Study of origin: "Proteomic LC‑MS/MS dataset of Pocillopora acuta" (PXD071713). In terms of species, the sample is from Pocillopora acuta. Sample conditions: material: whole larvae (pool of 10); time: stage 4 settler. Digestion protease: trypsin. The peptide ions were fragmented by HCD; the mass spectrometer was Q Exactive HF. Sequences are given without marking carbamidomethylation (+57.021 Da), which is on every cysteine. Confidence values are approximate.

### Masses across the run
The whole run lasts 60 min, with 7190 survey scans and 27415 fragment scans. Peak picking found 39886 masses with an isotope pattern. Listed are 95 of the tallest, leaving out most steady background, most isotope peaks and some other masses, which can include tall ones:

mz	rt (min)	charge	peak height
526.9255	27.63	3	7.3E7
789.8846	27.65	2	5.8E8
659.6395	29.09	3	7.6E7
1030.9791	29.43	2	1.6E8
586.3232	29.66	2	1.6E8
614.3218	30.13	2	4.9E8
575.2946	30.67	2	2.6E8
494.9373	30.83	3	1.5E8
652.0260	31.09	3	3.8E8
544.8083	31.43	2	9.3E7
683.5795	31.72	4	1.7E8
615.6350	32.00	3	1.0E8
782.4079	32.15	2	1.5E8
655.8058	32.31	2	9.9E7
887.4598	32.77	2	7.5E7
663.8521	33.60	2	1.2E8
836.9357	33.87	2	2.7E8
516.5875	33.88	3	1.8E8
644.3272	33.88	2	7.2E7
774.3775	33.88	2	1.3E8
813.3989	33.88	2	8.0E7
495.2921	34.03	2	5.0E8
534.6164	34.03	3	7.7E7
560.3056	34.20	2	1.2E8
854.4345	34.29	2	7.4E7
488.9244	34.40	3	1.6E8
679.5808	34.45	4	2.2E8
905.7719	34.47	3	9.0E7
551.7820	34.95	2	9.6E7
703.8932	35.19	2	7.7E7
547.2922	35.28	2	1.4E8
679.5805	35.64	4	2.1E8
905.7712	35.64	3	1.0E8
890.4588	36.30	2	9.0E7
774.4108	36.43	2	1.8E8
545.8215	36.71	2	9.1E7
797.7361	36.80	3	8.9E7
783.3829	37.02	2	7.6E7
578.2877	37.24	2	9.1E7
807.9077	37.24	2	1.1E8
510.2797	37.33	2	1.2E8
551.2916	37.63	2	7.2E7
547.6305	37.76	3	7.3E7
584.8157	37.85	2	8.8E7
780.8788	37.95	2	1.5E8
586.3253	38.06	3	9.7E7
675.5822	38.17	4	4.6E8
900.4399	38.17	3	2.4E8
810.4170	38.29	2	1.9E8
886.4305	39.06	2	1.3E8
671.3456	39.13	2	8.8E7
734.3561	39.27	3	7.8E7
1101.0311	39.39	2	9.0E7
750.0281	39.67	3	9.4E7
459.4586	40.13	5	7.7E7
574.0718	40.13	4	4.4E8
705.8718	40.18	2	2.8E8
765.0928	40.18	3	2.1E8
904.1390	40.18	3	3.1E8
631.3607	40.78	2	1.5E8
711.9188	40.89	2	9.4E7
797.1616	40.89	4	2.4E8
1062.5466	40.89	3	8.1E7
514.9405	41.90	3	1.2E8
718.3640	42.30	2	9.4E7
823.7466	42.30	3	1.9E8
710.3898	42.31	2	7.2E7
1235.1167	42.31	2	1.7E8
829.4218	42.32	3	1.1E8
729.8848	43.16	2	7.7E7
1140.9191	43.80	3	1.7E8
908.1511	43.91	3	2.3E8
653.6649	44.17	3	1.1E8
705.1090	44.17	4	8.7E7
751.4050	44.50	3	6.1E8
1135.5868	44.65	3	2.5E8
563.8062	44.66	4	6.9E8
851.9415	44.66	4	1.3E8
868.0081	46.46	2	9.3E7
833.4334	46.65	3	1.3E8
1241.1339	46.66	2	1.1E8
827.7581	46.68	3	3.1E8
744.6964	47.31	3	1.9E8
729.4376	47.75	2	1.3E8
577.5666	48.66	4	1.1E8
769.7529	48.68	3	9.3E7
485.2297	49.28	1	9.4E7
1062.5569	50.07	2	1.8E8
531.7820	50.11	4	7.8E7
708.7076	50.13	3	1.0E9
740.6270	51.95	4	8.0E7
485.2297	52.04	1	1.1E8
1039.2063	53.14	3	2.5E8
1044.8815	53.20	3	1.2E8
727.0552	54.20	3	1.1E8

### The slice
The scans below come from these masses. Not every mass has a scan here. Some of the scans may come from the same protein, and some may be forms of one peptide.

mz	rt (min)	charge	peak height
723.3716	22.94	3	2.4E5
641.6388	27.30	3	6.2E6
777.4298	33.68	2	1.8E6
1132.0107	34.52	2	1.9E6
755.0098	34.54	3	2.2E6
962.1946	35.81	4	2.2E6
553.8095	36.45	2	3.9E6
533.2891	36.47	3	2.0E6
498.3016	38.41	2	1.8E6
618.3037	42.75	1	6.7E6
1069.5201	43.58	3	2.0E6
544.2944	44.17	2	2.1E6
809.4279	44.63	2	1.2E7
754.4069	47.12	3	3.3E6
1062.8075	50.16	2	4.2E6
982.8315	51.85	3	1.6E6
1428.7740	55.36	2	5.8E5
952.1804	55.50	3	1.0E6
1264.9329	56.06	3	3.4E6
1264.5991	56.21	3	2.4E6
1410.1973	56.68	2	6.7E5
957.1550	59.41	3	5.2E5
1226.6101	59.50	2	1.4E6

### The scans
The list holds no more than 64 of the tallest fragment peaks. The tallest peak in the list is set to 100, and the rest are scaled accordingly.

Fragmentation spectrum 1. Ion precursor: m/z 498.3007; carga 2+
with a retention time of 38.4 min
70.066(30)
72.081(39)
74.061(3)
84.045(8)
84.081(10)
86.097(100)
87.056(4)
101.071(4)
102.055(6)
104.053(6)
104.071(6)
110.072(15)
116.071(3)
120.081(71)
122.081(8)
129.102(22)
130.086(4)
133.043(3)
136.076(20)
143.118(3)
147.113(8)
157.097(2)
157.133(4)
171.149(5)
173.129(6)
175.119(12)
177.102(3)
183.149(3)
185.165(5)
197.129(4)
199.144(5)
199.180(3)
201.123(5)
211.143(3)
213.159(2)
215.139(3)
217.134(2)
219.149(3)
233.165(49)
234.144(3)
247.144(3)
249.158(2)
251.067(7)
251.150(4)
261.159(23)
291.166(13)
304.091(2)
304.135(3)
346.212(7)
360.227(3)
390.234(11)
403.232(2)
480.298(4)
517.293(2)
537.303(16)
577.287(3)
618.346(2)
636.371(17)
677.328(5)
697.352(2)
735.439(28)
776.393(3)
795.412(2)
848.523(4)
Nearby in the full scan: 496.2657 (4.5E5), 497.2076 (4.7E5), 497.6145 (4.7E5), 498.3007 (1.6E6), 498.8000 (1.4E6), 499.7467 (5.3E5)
Identified fragments: y(1) 147.113, y(2) 234.144, y(3) 291.166, y(4) 390.234, y(5) 537.303, y(6) 636.371, y(7) 735.439, y(8) 848.523, b(2) 261.159, b(3) 360.227, y(1)-H2O 129.102, y(1)-NH3 130.086, a(2) 233.165, int(VG) 157.097, int(VV-CO) 171.149, int(LV-CO) 185.165, int(VV) 199.144, int(LV) 213.159, int(VF-CO) 219.149, int(VF) 247.144, int(VVF) 346.212, int(VFVG) 403.232, imm(V) 72.081, imm(K-NH3) 84.081, imm(L/I) 86.097, imm(F) 120.081
Call: FLVVFVGSK, firm
Source protein: Agrin (pdam_00018672, A0A3M6UMQ2, Pocillopora damicornis)

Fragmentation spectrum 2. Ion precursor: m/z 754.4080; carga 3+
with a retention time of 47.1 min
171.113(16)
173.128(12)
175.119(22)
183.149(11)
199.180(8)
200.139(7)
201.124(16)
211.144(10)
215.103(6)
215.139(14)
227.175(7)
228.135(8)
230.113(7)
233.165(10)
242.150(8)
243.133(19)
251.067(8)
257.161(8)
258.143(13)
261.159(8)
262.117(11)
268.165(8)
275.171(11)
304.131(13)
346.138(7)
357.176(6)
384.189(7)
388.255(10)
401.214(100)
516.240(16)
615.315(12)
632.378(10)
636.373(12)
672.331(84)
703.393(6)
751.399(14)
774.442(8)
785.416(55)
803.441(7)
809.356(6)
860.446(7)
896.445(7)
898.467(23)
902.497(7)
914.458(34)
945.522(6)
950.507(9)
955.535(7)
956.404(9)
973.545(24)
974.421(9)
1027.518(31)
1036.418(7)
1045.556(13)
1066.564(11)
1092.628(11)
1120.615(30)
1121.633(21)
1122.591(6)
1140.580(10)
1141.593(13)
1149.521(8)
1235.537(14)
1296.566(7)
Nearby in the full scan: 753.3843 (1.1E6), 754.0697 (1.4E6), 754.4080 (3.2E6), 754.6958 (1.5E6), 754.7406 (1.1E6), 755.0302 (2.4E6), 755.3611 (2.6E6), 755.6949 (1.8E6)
Identified fragments: y(2) 275.171, y(3) 388.255, y(4)^2 268.165, y(5) 636.373, y(6) 751.399, y(7) 898.467, y(8) 1027.518, y(9) 1140.580, y(17)^2 1045.556, b(2) 171.113, b(9) 973.545, b(10) 1120.615, y(2)-H2O 257.161, y(2)-NH3 258.143, y(9)-H2O 1122.591, y(15)-H2O^2 950.507, b(9)-H2O 955.535, y(9) 13C 1141.593
Call: VATATRPYLFIEFDTFIQK at M+1, firm
Source protein: Longin domain-containing protein (pdam_00007011, A0A3M6UUZ3, Pocillopora damicornis)

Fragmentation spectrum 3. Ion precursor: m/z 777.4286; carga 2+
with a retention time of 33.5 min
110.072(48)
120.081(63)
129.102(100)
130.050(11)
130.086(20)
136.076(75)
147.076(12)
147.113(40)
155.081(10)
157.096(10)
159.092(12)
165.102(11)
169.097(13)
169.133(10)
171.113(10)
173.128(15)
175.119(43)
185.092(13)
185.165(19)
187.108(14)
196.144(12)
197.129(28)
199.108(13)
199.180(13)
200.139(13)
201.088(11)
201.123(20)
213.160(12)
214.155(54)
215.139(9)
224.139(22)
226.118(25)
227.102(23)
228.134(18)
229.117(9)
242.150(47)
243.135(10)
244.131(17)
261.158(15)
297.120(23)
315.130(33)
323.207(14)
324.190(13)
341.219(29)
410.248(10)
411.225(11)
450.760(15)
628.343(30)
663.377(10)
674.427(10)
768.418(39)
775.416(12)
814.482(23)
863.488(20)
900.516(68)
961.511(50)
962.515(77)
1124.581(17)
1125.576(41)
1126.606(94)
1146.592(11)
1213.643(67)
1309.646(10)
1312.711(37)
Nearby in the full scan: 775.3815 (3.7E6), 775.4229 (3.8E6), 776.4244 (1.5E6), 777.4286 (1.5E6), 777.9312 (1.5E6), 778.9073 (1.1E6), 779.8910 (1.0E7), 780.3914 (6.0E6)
Identified fragments: y(1) 175.119, y(6) 674.427, y(8) 900.516, y(8)^2 450.760, y(10) 1126.606, y(11) 1213.643, y(12) 1312.711, b(2) 242.150, b(3) 341.219, b(2)-H2O 224.139, b(3)-H2O 323.207, b(3)-NH3 324.190, b(4)-NH3 411.225, a(2) 214.155
Call: QLVSPEPEISVISR, good
Source protein: PPM-type phosphatase domain-containing protein (PMEA_00022607, A0AAU9XEV5, Pocillopora meandrina)

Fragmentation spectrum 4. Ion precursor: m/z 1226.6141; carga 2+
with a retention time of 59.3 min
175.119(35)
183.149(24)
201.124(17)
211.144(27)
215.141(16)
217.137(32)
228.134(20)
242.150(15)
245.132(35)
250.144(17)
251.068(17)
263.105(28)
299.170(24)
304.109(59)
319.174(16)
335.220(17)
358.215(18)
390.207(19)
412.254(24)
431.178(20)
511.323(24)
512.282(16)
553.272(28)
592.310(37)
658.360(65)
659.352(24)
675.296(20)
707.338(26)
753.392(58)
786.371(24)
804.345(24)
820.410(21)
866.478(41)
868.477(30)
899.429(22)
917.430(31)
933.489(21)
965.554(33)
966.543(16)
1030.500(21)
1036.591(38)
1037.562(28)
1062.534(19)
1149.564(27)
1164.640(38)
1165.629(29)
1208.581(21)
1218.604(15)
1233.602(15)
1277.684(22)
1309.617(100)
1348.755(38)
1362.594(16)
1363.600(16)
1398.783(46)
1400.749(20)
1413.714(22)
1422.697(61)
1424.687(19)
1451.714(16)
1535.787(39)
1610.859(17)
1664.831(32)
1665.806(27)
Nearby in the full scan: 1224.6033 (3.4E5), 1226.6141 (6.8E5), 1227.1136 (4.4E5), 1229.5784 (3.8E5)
Identified fragments: y(5) 592.310, y(6) 707.338, y(7) 820.410, y(8) 933.489, y(9) 1062.534, y(10) 1149.564, y(11) 1309.617, y(12) 1422.697, y(13) 1535.787, y(14) 1664.831, b(2) 245.132, b(3) 358.215, b(6) 675.296, b(8) 917.430, b(9) 1030.500, y(2)-NH3 201.124, b(8)-H2O 899.429, a(2) 217.137, int(LSDD) 431.178
Call: MLLSDDLELICSELLDTCLAK, good
Source protein: PPM-type phosphatase domain-containing protein (PMEA_00022607, A0AAU9XEV5, Pocillopora meandrina)

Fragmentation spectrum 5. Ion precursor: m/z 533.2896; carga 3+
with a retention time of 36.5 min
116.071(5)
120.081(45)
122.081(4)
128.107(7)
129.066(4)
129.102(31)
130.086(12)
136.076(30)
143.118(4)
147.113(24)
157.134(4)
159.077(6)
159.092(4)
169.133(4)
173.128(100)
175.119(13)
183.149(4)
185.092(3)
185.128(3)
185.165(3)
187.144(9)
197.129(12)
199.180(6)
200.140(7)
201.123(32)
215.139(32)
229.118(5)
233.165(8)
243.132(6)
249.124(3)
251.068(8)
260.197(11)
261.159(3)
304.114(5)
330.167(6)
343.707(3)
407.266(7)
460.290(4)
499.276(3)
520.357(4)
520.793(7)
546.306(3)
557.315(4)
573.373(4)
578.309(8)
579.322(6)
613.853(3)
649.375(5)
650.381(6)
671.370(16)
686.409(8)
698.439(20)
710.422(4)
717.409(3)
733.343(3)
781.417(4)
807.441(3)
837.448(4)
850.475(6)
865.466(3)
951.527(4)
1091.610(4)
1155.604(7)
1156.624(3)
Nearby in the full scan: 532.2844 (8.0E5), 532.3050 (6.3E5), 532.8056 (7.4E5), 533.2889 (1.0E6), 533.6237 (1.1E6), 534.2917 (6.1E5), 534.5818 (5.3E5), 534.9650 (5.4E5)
Identified fragments: y(1) 147.113, y(2) 260.197, y(12) 1155.604, y(12)^2 578.309, b(2) 200.140, b(10)^2 499.276, y(1)-H2O 129.102, y(1)-NH3 130.086
Call: KALEGASRPSGAPDLK at M+1, fair
Source protein: Agrin (pdam_00018672, A0A3M6UMQ2, Pocillopora damicornis), if the peptide is right

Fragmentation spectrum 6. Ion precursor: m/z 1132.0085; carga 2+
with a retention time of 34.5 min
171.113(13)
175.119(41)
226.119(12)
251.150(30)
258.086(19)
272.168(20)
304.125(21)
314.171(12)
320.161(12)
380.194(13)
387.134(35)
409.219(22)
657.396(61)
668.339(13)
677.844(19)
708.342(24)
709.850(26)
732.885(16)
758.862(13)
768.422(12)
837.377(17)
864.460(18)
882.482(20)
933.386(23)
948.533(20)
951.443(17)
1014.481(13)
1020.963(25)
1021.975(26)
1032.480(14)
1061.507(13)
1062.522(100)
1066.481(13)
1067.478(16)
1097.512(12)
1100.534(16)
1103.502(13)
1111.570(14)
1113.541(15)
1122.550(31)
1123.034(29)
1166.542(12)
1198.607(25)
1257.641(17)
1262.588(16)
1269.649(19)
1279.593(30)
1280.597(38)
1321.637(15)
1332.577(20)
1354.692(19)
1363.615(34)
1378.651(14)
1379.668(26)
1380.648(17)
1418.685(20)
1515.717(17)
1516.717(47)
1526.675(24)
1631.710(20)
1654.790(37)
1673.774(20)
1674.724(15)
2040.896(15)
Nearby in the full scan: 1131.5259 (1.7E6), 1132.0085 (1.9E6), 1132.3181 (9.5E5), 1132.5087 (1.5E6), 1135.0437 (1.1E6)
Identified fragments: y(1) 175.119, y(3) 409.219, y(7) 837.377, y(9) 1062.522, y(12) 1363.615, y(13) 1526.675, b(3) 314.171
Call: EALFEFYGEDPKESPDYAR, firm
Source protein: Aldehyde dehydrogenase (pdam_00015154, A0A3M6UEW9, Pocillopora damicornis)

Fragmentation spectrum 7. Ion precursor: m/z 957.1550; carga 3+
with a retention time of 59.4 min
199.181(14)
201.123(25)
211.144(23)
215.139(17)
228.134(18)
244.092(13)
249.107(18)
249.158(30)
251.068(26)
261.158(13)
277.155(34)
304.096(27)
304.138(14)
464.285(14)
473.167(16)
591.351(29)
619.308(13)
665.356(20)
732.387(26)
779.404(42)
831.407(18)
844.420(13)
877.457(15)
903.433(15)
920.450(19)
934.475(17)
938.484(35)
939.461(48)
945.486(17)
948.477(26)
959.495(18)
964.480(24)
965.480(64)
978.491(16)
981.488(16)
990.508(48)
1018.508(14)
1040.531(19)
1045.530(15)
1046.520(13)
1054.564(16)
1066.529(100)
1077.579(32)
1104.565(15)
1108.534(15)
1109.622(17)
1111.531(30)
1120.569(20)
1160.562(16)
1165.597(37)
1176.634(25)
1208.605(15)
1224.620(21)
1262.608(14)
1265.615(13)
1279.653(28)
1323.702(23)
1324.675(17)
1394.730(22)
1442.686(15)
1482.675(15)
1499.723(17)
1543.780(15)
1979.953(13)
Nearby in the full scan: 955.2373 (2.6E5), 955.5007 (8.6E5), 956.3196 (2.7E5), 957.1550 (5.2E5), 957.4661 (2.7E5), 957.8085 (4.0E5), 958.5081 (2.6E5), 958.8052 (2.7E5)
Identified fragments: y(8) 877.457, y(9) 964.480, y(10) 1077.579, y(11) 1176.634, y(12) 1323.702, y(13) 1394.730, y(18) 1979.953, y(18)^2 990.508, y(18)-H2O^2 981.488, y(20)-H2O^2 1104.565, y(9) 13C 965.480
Call: GLEETLFVPEMDLAFVISTTAVDKDK at M+1, good
Source protein: Agrin (pdam_00018672, A0A3M6UMQ2, Pocillopora damicornis)

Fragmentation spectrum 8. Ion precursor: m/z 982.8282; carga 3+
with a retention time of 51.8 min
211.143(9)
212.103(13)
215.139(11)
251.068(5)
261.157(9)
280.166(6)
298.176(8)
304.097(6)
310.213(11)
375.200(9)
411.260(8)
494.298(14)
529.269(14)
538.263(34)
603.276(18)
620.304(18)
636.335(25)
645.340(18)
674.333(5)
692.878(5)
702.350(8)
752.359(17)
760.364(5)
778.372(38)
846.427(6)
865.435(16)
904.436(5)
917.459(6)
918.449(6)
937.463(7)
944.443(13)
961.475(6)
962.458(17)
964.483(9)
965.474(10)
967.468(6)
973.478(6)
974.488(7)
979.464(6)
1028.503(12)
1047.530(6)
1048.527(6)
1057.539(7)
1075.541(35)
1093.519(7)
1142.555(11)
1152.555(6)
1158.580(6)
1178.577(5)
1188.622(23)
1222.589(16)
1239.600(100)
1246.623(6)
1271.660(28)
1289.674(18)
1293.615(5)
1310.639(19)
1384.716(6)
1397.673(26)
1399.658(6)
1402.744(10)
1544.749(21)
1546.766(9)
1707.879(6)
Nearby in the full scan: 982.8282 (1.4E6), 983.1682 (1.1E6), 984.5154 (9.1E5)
Identified fragments: y(2) 261.157, y(3) 375.200, y(4) 538.263, y(6) 752.359, y(7) 865.435, y(8) 1028.503, y(9) 1142.555, y(10) 1239.600, y(10)^2 620.304, y(11) 1310.639, y(12) 1397.673, y(13) 1544.749, b(7) 778.372, b(9) 962.458, b(10) 1075.541, b(11) 1188.622, b(12) 1289.674, b(12)^2 645.340, b(13) 1402.744, b(16) 1707.879, y(10)-NH3 1222.589, y(11)-NH3 1293.615, b(7)-H2O 760.364, b(9)-H2O 944.443, b(10)-H2O 1057.539, b(10)-H2O^2 529.269, b(12)-H2O 1271.660, b(12)-H2O^2 636.335, b(13)-H2O^2 692.878, int(PN) 212.103, int(IT) 215.139, int(PSL-H2O) 280.166, int(PSL) 298.176, int(PSLI) 411.260, int(PNYLD) 603.276, int(PNYLDV) 702.350
Call: KSQETGFPSLITIFSAPNYLDVYNNK, good
Source protein: Serine/threonine-protein phosphatase (pdam_00017785, A0A3M6UNL7, Pocillopora damicornis)

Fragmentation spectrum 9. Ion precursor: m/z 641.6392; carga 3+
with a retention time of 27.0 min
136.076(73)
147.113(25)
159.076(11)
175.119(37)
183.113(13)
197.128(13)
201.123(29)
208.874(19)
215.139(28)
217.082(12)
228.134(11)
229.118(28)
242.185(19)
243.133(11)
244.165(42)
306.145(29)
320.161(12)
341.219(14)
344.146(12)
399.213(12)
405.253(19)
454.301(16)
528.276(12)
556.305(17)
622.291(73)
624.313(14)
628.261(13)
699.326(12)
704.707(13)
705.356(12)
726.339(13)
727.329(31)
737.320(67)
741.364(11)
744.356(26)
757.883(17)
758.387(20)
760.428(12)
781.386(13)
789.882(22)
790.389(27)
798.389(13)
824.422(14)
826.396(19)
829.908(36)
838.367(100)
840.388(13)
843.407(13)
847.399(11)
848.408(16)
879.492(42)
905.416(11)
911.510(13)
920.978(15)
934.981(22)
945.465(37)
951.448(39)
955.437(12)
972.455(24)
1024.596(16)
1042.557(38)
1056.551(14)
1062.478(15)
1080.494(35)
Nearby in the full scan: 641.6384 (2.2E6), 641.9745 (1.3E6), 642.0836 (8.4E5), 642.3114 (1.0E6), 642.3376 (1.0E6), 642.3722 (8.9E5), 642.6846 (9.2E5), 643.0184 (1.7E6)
Identified fragments: y(1) 175.119, y(5) 622.291, y(6) 737.320, y(7) 838.367, y(8) 951.448, y(9) 1080.494, b(7) 744.356, b(8) 843.407, b(9) 972.455, y(9)-H2O 1062.478, b(6)-NH3 628.261, b(7)-H2O 726.339, b(7)-NH3 727.329, b(8)-NH3 826.396, b(9)-NH3 955.437, int(EDV) 344.146
Call: QGSKEDVVELTDGNFER, tentative

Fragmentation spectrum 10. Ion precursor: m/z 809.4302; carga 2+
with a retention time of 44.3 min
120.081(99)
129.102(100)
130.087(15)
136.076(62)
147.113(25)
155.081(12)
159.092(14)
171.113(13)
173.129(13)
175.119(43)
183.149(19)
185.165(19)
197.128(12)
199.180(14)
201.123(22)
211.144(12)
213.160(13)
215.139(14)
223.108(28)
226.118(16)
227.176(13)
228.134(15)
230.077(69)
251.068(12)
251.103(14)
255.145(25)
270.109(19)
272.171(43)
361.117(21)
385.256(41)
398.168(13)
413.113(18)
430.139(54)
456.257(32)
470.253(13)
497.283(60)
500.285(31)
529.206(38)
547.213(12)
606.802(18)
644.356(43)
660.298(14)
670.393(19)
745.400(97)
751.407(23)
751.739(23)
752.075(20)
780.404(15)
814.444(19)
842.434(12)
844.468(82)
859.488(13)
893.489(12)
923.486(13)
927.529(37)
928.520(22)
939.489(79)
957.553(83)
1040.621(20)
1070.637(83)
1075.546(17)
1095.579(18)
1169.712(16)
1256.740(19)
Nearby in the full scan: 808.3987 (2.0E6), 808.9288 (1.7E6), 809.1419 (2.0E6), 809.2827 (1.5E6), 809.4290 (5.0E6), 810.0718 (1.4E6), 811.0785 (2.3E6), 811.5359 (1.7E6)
Identified fragments: y(1) 175.119, y(2) 272.171, y(5) 497.283, y(6) 644.356, y(7) 745.400, y(8) 844.468, y(9) 957.553, y(10) 1070.637, y(11) 1169.712, y(12) 1256.740, y(14)^2 751.407, b(2) 230.077, b(3) 361.117, b(5) 547.213, b(6) 660.298, y(2)-NH3 255.145, b(4)-H2O 430.139, b(5)-H2O 529.206, int(PG) 155.081, int(VT-CO) 173.129, int(VI-CO) 185.165, int(IL-CO) 199.180, int(VT) 201.123, int(VI) 213.160, int(PGA) 226.118, int(IL) 227.176, imm(F) 120.081
Call: DNMSVILVTFPGAPR at M+1, firm
Source protein: PPM-type phosphatase domain-containing protein (PMEA_00022607, A0AAU9XEV5, Pocillopora meandrina)

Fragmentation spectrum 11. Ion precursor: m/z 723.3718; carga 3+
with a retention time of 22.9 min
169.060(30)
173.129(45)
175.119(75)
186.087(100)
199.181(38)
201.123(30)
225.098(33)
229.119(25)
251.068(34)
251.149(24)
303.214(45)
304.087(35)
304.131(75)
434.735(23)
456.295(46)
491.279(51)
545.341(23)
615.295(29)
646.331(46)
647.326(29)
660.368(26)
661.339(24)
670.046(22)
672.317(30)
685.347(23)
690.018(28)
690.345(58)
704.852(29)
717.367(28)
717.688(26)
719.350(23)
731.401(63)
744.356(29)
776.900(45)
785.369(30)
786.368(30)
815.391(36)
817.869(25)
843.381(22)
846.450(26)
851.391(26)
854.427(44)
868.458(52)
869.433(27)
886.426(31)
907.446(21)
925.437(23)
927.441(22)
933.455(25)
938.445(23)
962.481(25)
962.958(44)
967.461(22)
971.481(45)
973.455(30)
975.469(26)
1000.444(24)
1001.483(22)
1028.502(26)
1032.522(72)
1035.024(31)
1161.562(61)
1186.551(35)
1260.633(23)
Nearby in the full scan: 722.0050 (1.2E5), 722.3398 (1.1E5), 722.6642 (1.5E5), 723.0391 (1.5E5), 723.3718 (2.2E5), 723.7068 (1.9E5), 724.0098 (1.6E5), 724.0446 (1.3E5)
Identified fragments: y(1) 175.119, y(2) 303.214, y(4) 545.341, y(5) 660.368, y(6) 731.401, y(7) 868.458, y(7)^2 434.735, y(8)^2 491.279, y(13)^2 776.900, y(18)^3 690.018, b(6) 615.295, b(11) 1186.551, b(8)-NH3 854.427, p-NH3^3 717.367
Call: VSEDAIKQEADLHADIEKR at M+1, good
Source protein: PPM-type phosphatase domain-containing protein (PMEA_00022607, A0AAU9XEV5, Pocillopora meandrina)

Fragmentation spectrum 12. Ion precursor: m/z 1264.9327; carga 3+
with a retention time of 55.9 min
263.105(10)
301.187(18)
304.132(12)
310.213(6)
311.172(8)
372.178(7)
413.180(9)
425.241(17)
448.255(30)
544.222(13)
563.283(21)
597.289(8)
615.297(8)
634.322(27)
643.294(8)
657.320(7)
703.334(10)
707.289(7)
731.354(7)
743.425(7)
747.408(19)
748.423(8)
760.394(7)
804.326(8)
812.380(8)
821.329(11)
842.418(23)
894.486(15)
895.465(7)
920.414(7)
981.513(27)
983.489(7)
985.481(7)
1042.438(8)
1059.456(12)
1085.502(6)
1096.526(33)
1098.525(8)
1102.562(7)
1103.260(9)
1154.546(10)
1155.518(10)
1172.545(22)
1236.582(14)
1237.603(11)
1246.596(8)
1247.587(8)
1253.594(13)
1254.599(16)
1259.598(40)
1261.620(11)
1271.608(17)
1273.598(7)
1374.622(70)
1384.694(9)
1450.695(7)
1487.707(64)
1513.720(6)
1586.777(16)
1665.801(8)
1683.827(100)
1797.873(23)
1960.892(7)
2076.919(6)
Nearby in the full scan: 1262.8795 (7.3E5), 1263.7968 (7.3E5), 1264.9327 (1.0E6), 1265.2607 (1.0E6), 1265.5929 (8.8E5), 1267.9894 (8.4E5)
Identified fragments: y(3) 301.187, y(4) 448.255, y(5) 563.283, y(6) 634.322, y(7) 747.408, b(3) 372.178, b(6) 615.297, b(10) 1059.456, b(11) 1172.545, b(12) 1271.608, b(13) 1384.694, b(14) 1513.720, b(6)-H2O 597.289, b(10)-NH3 1042.438, b(11)-H2O 1154.546, b(11)-NH3 1155.518, b(12)-H2O 1253.594, b(12)-NH3 1254.599, b(18)-NH3 1960.892, int(PVL) 310.213, int(NPV) 311.172, int(PVLD) 425.241, int(PVLDYD) 703.334
Call: IEEATASENNLVLEDADYNPVLDYDSYLAN[Deamidated]FGPK at M+2, good
Source protein: a variant or close relative of Peptidase M12B domain-containing protein (PMEA_00020468, A0AAU9XD30, Pocillopora meandrina)

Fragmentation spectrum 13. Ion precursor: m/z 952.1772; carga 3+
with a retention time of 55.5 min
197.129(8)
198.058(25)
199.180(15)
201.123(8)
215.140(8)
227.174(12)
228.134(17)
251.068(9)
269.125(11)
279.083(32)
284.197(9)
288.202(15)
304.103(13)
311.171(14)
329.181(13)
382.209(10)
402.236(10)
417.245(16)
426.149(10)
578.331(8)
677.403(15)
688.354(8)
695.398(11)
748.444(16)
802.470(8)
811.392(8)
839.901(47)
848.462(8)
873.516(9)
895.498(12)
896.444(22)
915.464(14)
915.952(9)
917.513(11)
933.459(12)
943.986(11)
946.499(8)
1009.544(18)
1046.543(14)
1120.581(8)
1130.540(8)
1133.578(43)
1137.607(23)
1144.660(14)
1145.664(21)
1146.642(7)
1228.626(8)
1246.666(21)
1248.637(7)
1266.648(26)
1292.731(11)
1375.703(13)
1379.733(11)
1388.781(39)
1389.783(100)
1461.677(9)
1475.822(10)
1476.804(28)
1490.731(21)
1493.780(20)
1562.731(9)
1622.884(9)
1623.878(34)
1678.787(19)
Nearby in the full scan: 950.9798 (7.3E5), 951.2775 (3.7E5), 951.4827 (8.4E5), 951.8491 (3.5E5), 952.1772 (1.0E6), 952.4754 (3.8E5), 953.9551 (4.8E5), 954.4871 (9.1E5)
Identified fragments: y(2) 288.202, y(3) 417.245, y(5) 677.403, y(6) 748.444, y(7) 895.498, y(8) 1009.544, y(9) 1137.607, y(10) 1266.648, y(11) 1379.733, y(12) 1493.780, b(2) 228.134, b(3) 329.181, y(9)-NH3 1120.581, y(10)-H2O 1248.637, b(3)-H2O 311.171, b(4)-H2O 382.209, int(PGN) 269.125, int(VIA) 284.197, int(PGNPVI) 578.331
Call: LNTAPGNPVIAAQINLEQNFAFIELR at M+1, fair
Source protein: Splicing factor U2AF subunit (pdam_00004227, A0A3M6UG56, Pocillopora damicornis), if the peptide is right

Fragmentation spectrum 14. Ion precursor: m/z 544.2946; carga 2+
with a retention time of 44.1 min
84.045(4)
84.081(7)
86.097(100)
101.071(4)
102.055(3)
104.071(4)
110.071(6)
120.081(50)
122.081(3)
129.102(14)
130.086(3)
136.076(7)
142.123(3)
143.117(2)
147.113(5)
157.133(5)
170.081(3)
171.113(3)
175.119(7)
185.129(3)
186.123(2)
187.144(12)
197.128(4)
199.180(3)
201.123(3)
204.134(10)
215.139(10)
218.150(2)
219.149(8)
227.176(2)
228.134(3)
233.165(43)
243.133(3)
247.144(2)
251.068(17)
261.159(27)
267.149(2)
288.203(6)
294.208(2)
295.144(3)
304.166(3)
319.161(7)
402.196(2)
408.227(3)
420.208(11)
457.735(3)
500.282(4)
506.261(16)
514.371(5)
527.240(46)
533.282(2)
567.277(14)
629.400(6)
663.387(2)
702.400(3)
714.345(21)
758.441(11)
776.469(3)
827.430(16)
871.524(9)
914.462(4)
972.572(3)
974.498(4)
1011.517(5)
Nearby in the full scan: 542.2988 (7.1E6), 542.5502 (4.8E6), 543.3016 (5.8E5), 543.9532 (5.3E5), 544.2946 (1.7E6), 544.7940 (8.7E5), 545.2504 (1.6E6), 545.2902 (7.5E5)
Identified fragments: y(1) 147.113, y(2) 204.134, y(3) 319.161, y(4) 420.208, y(5) 567.277, y(6) 714.345, y(7) 827.430, y(8) 974.498, b(2) 261.159, y(1)-H2O 129.102, y(1)-NH3 130.086, y(2)-H2O 186.123, y(4)-H2O 402.196, a(2) 233.165, int(FF-CO) 267.149, int(FF) 295.144, int(FIF) 408.227, imm(K-NH3) 84.081, imm(L/I) 86.097, imm(F) 120.081
Call: LFIFFTDGK, firm
Source protein: Agrin (pdam_00018672, A0A3M6UMQ2, Pocillopora damicornis)

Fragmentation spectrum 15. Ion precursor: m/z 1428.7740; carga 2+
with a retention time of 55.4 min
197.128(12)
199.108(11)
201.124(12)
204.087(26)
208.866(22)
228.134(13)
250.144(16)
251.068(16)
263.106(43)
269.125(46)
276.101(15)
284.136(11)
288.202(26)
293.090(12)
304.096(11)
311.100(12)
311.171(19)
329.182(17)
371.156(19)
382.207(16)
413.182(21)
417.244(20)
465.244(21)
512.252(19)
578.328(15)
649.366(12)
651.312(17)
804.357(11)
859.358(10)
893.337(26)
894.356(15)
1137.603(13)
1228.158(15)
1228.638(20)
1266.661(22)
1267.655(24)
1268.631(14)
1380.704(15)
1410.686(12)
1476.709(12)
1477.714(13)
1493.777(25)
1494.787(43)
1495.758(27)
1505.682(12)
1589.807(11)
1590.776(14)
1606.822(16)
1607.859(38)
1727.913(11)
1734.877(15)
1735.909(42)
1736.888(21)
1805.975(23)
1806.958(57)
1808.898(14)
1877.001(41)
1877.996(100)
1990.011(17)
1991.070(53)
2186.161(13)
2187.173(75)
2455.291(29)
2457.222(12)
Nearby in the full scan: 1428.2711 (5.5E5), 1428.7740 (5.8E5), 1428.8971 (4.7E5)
Identified fragments: y(2) 288.202, y(3) 417.244, y(9) 1137.603, y(10) 1266.661, y(12) 1493.777, y(14) 1735.909, y(15) 1806.958, y(16) 1877.996, y(17) 1991.070, y(19) 2187.173, y(22) 2455.291, y(22)^2 1228.158, b(2) 228.134, b(3) 329.182, y(13)-NH3 1589.807, b(3)-H2O 311.171, b(4)-H2O 382.207, b(7)-NH3 651.312, int(PGN) 269.125, int(PGNPV) 465.244, int(PGNPVI) 578.328, y(10) 13C 1267.655, y(12) 13C 1494.787
Call: LNTAPGNPVIAAQ[Deamidated]INLEQNFAFIELR at M+2, tentative / LNTAPGNPVIAAQIN[Deamidated]LEQNFAFIELR at M+2, speculative
Source protein: Splicing factor U2AF subunit (pdam_00004227, A0A3M6UG56, Pocillopora damicornis)

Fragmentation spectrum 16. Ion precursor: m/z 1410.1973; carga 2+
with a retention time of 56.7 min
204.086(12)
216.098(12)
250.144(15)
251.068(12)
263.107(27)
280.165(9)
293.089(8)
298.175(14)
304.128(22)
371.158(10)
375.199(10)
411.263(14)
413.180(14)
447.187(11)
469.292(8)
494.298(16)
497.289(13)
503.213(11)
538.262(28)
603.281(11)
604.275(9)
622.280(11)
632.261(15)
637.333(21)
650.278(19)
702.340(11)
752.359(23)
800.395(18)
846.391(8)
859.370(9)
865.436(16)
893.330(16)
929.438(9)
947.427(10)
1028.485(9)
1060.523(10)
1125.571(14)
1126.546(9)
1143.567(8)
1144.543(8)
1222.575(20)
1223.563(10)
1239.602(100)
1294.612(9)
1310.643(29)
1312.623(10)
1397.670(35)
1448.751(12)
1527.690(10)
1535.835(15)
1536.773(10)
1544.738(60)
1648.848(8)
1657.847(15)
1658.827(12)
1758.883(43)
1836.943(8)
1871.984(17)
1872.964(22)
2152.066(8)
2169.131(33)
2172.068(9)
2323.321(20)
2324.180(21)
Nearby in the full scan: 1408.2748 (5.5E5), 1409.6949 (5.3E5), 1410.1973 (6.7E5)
Identified fragments: y(3) 375.199, y(4) 538.262, y(5) 637.333, y(6) 752.359, y(7) 865.436, y(10) 1239.602, y(11) 1310.643, y(12) 1397.670, y(13) 1544.738, y(14) 1657.847, y(15) 1758.883, y(16) 1871.984, y(19) 2169.131, b(2) 216.098, b(5) 503.213, b(6) 650.278, b(10) 1060.523, y(10)-NH3 1222.575, y(13)-NH3 1527.690, y(19)-NH3 2152.066, b(6)-H2O 632.261, b(9)-H2O 929.438, b(11)-H2O 1143.567, b(11)-NH3 1144.543, b(16)-H2O 1658.827, a(6) 622.280, int(PSL-H2O) 280.165, int(PSL) 298.175, int(PSLI) 411.263, int(PNYLD) 603.281
Call: SQETGFPSLITIFSAPNYLDVYNNK at M+1, firm
Source protein: Serine/threonine-protein phosphatase (pdam_00017785, A0A3M6UNL7, Pocillopora damicornis)

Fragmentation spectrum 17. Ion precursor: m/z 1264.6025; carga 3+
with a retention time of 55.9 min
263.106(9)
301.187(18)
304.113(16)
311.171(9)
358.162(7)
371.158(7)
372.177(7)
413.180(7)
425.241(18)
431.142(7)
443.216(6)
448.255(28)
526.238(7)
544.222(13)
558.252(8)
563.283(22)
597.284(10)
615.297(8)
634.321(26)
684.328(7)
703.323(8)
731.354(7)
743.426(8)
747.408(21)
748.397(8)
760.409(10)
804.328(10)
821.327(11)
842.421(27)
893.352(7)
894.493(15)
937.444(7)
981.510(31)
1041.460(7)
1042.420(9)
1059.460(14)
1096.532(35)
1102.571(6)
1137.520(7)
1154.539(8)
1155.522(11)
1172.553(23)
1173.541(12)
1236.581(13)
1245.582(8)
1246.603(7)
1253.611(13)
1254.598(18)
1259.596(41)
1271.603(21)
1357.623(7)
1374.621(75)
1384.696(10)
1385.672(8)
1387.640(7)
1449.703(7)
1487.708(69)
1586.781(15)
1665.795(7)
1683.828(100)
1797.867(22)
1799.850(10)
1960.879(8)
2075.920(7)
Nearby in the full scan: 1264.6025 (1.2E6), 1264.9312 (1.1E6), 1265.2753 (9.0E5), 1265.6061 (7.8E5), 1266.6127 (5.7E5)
Identified fragments: y(3) 301.187, y(4) 448.255, y(5) 563.283, y(6) 634.321, y(7) 747.408, b(3) 372.177, b(4) 443.216, b(6) 615.297, b(10) 1059.460, b(11) 1172.553, b(12) 1271.603, b(13) 1384.696, b(6)-H2O 597.284, b(7)-H2O 684.328, b(10)-H2O 1041.460, b(10)-NH3 1042.420, b(11)-H2O 1154.539, b(11)-NH3 1155.522, b(12)-H2O 1253.611, b(12)-NH3 1254.598, b(18)-NH3 1960.879, int(NPV) 311.171, int(LED) 358.162, int(PVLD) 425.241, int(EDAD) 431.142
Call: IEEATASENNLVLEDADYNPVLDYDSYLADFGPK at M+1, fair / IEEATASENNLVLEDADYN[Deamidated]PVLDYDSYLADFGPK, speculative
The 1 Da shift has two readings: isotope or deamidation.
Source protein: Peptidase M12B domain-containing protein (PMEA_00020468, A0AAU9XD30, Pocillopora meandrina)

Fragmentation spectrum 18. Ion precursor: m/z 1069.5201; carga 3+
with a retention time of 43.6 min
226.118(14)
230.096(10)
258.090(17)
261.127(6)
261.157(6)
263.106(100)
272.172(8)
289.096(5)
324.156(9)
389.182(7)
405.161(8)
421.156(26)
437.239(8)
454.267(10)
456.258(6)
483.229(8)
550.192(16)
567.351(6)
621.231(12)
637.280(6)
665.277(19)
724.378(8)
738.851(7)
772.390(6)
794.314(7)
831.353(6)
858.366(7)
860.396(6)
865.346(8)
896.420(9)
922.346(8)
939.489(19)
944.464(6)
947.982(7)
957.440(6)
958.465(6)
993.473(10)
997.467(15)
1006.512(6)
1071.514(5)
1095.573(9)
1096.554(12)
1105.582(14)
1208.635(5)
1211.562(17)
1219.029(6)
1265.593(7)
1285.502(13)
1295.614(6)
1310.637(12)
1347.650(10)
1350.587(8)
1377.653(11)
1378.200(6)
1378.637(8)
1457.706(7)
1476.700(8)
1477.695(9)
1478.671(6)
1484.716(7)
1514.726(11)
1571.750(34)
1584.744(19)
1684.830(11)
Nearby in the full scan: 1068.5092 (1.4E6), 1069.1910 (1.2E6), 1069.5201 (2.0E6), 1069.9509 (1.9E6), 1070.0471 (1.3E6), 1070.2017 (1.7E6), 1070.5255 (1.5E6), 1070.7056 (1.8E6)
Identified fragments: y(2) 261.157, y(12) 1347.650, y(13) 1484.716, y(22)^2 1295.614, b(16)^2 958.465
Call: LIPQ[Deamidated]YLDQECFTVIHGGVEETQCLLNK at M+1, speculative / LIPQYLDQ[Deamidated]ECFTVIHGGVEETQCLLNK at M+1, speculative / LIPQYLDQECFTVIHGGVEETQCLLNK at M+2, speculative
The 1 Da shift has two readings: isotope or deamidation.
Source protein: Aldehyde dehydrogenase (pdam_00015154, A0A3M6UEW9, Pocillopora damicornis), if the peptide is right

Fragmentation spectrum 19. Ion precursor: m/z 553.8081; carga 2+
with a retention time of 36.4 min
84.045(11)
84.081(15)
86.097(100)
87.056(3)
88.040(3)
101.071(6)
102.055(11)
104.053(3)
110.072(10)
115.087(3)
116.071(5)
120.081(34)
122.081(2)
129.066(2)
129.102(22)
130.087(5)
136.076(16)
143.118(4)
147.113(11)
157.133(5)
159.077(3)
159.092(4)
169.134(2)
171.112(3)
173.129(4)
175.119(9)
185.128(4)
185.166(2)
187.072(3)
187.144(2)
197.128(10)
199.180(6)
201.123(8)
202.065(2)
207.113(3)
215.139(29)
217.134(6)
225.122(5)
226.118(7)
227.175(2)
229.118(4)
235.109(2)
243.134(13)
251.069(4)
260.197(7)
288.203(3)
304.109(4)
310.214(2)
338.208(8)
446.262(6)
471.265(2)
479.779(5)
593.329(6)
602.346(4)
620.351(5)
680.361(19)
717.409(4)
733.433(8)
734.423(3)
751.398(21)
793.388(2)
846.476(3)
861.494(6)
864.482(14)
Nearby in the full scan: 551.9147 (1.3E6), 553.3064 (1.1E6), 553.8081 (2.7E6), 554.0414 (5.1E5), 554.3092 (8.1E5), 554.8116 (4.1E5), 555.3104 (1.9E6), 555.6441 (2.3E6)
Identified fragments: y(1) 147.113, y(2) 260.197, y(4) 446.262, y(5) 593.329, y(6) 680.361, y(7) 751.398, y(8) 864.482, b(2) 243.134, y(1)-H2O 129.102, y(1)-NH3 130.087, y(8)-H2O 846.476, b(2)-H2O 225.122, b(3)-H2O 338.208, a(1) 102.055, a(2) 215.139, int(LA-CO) 157.133, int(AS) 159.077, int(LA) 185.128, int(GE) 187.072, int(LL-CO) 199.180, int(SF-CO) 207.113, int(LL) 227.175, int(SF) 235.109, imm(E-H2O) 84.045, imm(K-NH3) 84.081, imm(L/I) 86.097, imm(F) 120.081
Call: ELLASFGELK, firm
Source protein: Splicing factor U2AF subunit (pdam_00004227, A0A3M6UG56, Pocillopora damicornis)

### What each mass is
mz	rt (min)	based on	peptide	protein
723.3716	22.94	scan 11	VSEDAIKQEADLHADIEKR at M+1	PPM-type phosphatase domain-containing protein (A0AAU9XEV5)
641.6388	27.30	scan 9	QGSKEDVVELTDGNFER (only a guess)	-
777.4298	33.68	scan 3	QLVSPEPEISVISR	PPM-type phosphatase domain-containing protein (A0AAU9XEV5)
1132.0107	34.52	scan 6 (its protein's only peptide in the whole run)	EALFEFYGEDPKESPDYAR	Aldehyde dehydrogenase (A0A3M6UEW9) (rests on one peptide)
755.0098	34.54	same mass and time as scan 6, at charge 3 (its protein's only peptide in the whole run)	EALFEFYGEDPKESPDYAR	Aldehyde dehydrogenase (A0A3M6UEW9) (rests on one peptide)
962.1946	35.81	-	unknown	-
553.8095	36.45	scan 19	ELLASFGELK	Splicing factor U2AF subunit (A0A3M6UG56)
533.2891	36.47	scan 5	KALEGASRPSGAPDLK at M+1 (uncertain)	Agrin (A0A3M6UMQ2), if the peptide is right
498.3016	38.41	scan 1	FLVVFVGSK	Agrin (A0A3M6UMQ2)
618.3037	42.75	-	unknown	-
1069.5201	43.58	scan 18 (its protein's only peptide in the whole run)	LIPQ[Deamidated]YLDQECFTVIHGGVEETQCLLNK at M+1 (only a guess)	Aldehyde dehydrogenase (A0A3M6UEW9), if the peptide is right (rests on one peptide)
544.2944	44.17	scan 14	LFIFFTDGK	Agrin (A0A3M6UMQ2)
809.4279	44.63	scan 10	DNMSVILVTFPGAPR at M+1	PPM-type phosphatase domain-containing protein (A0AAU9XEV5)
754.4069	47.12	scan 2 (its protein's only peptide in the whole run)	VATATRPYLFIEFDTFIQK at M+1	Longin domain-containing protein (A0A3M6UUZ3) (rests on one peptide)
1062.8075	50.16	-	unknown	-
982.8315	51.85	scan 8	KSQETGFPSLITIFSAPNYLDVYNNK	Serine/threonine-protein phosphatase (A0A3M6UNL7)
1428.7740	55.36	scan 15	LNTAPGNPVIAAQ[Deamidated]INLEQNFAFIELR at M+2 (uncertain)	Splicing factor U2AF subunit (A0A3M6UG56)
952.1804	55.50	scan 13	LNTAPGNPVIAAQINLEQNFAFIELR at M+1 (uncertain)	Splicing factor U2AF subunit (A0A3M6UG56), if the peptide is right
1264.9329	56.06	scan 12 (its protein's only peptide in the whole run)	IEEATASENNLVLEDADYNPVLDYDSYLAN[Deamidated]FGPK at M+2	a variant or close relative of Peptidase M12B domain-containing protein (A0AAU9XD30) (rests on one peptide)
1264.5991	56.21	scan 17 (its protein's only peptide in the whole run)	IEEATASENNLVLEDADYNPVLDYDSYLADFGPK at M+1 (uncertain)	Peptidase M12B domain-containing protein (A0AAU9XD30) (rests on one peptide)
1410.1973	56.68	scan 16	SQETGFPSLITIFSAPNYLDVYNNK at M+1	Serine/threonine-protein phosphatase (A0A3M6UNL7)
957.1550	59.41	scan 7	GLEETLFVPEMDLAFVISTTAVDKDK at M+1	Agrin (A0A3M6UMQ2)
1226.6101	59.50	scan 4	MLLSDDLELICSELLDTCLAK	PPM-type phosphatase domain-containing protein (A0AAU9XEV5)

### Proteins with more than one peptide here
- Scans 1, 7 and 14: 3 peptides of Agrin (pdam_00018672, A0A3M6UMQ2, Pocillopora damicornis). These scans cover residues 10206-10214, 10464-10489 and 14404-14412 of its 14486 residues. Scan 5 may belong here too.
- Scans 3, 4, 10 and 11: 4 peptides of PPM-type phosphatase domain-containing protein (PMEA_00022607, A0AAU9XEV5, Pocillopora meandrina). These scans cover residues 217-230, 262-282 and 286-319 of its 388 residues.
- Scans 8 and 16: 2 peptides of Serine/threonine-protein phosphatase (pdam_00017785, A0A3M6UNL7, Pocillopora damicornis). These scans cover residues 290-315 of its 484 residues.
- Scans 12 and 17: 2 peptides of Peptidase M12B domain-containing protein (PMEA_00020468, A0AAU9XD30, Pocillopora meandrina) or of its close relatives.
- Scans 15 and 19: 2 peptides of Splicing factor U2AF subunit (pdam_00004227, A0A3M6UG56, Pocillopora damicornis). These scans cover residues 103-128 and 202-211 of its 397 residues. Scan 13 may belong here too.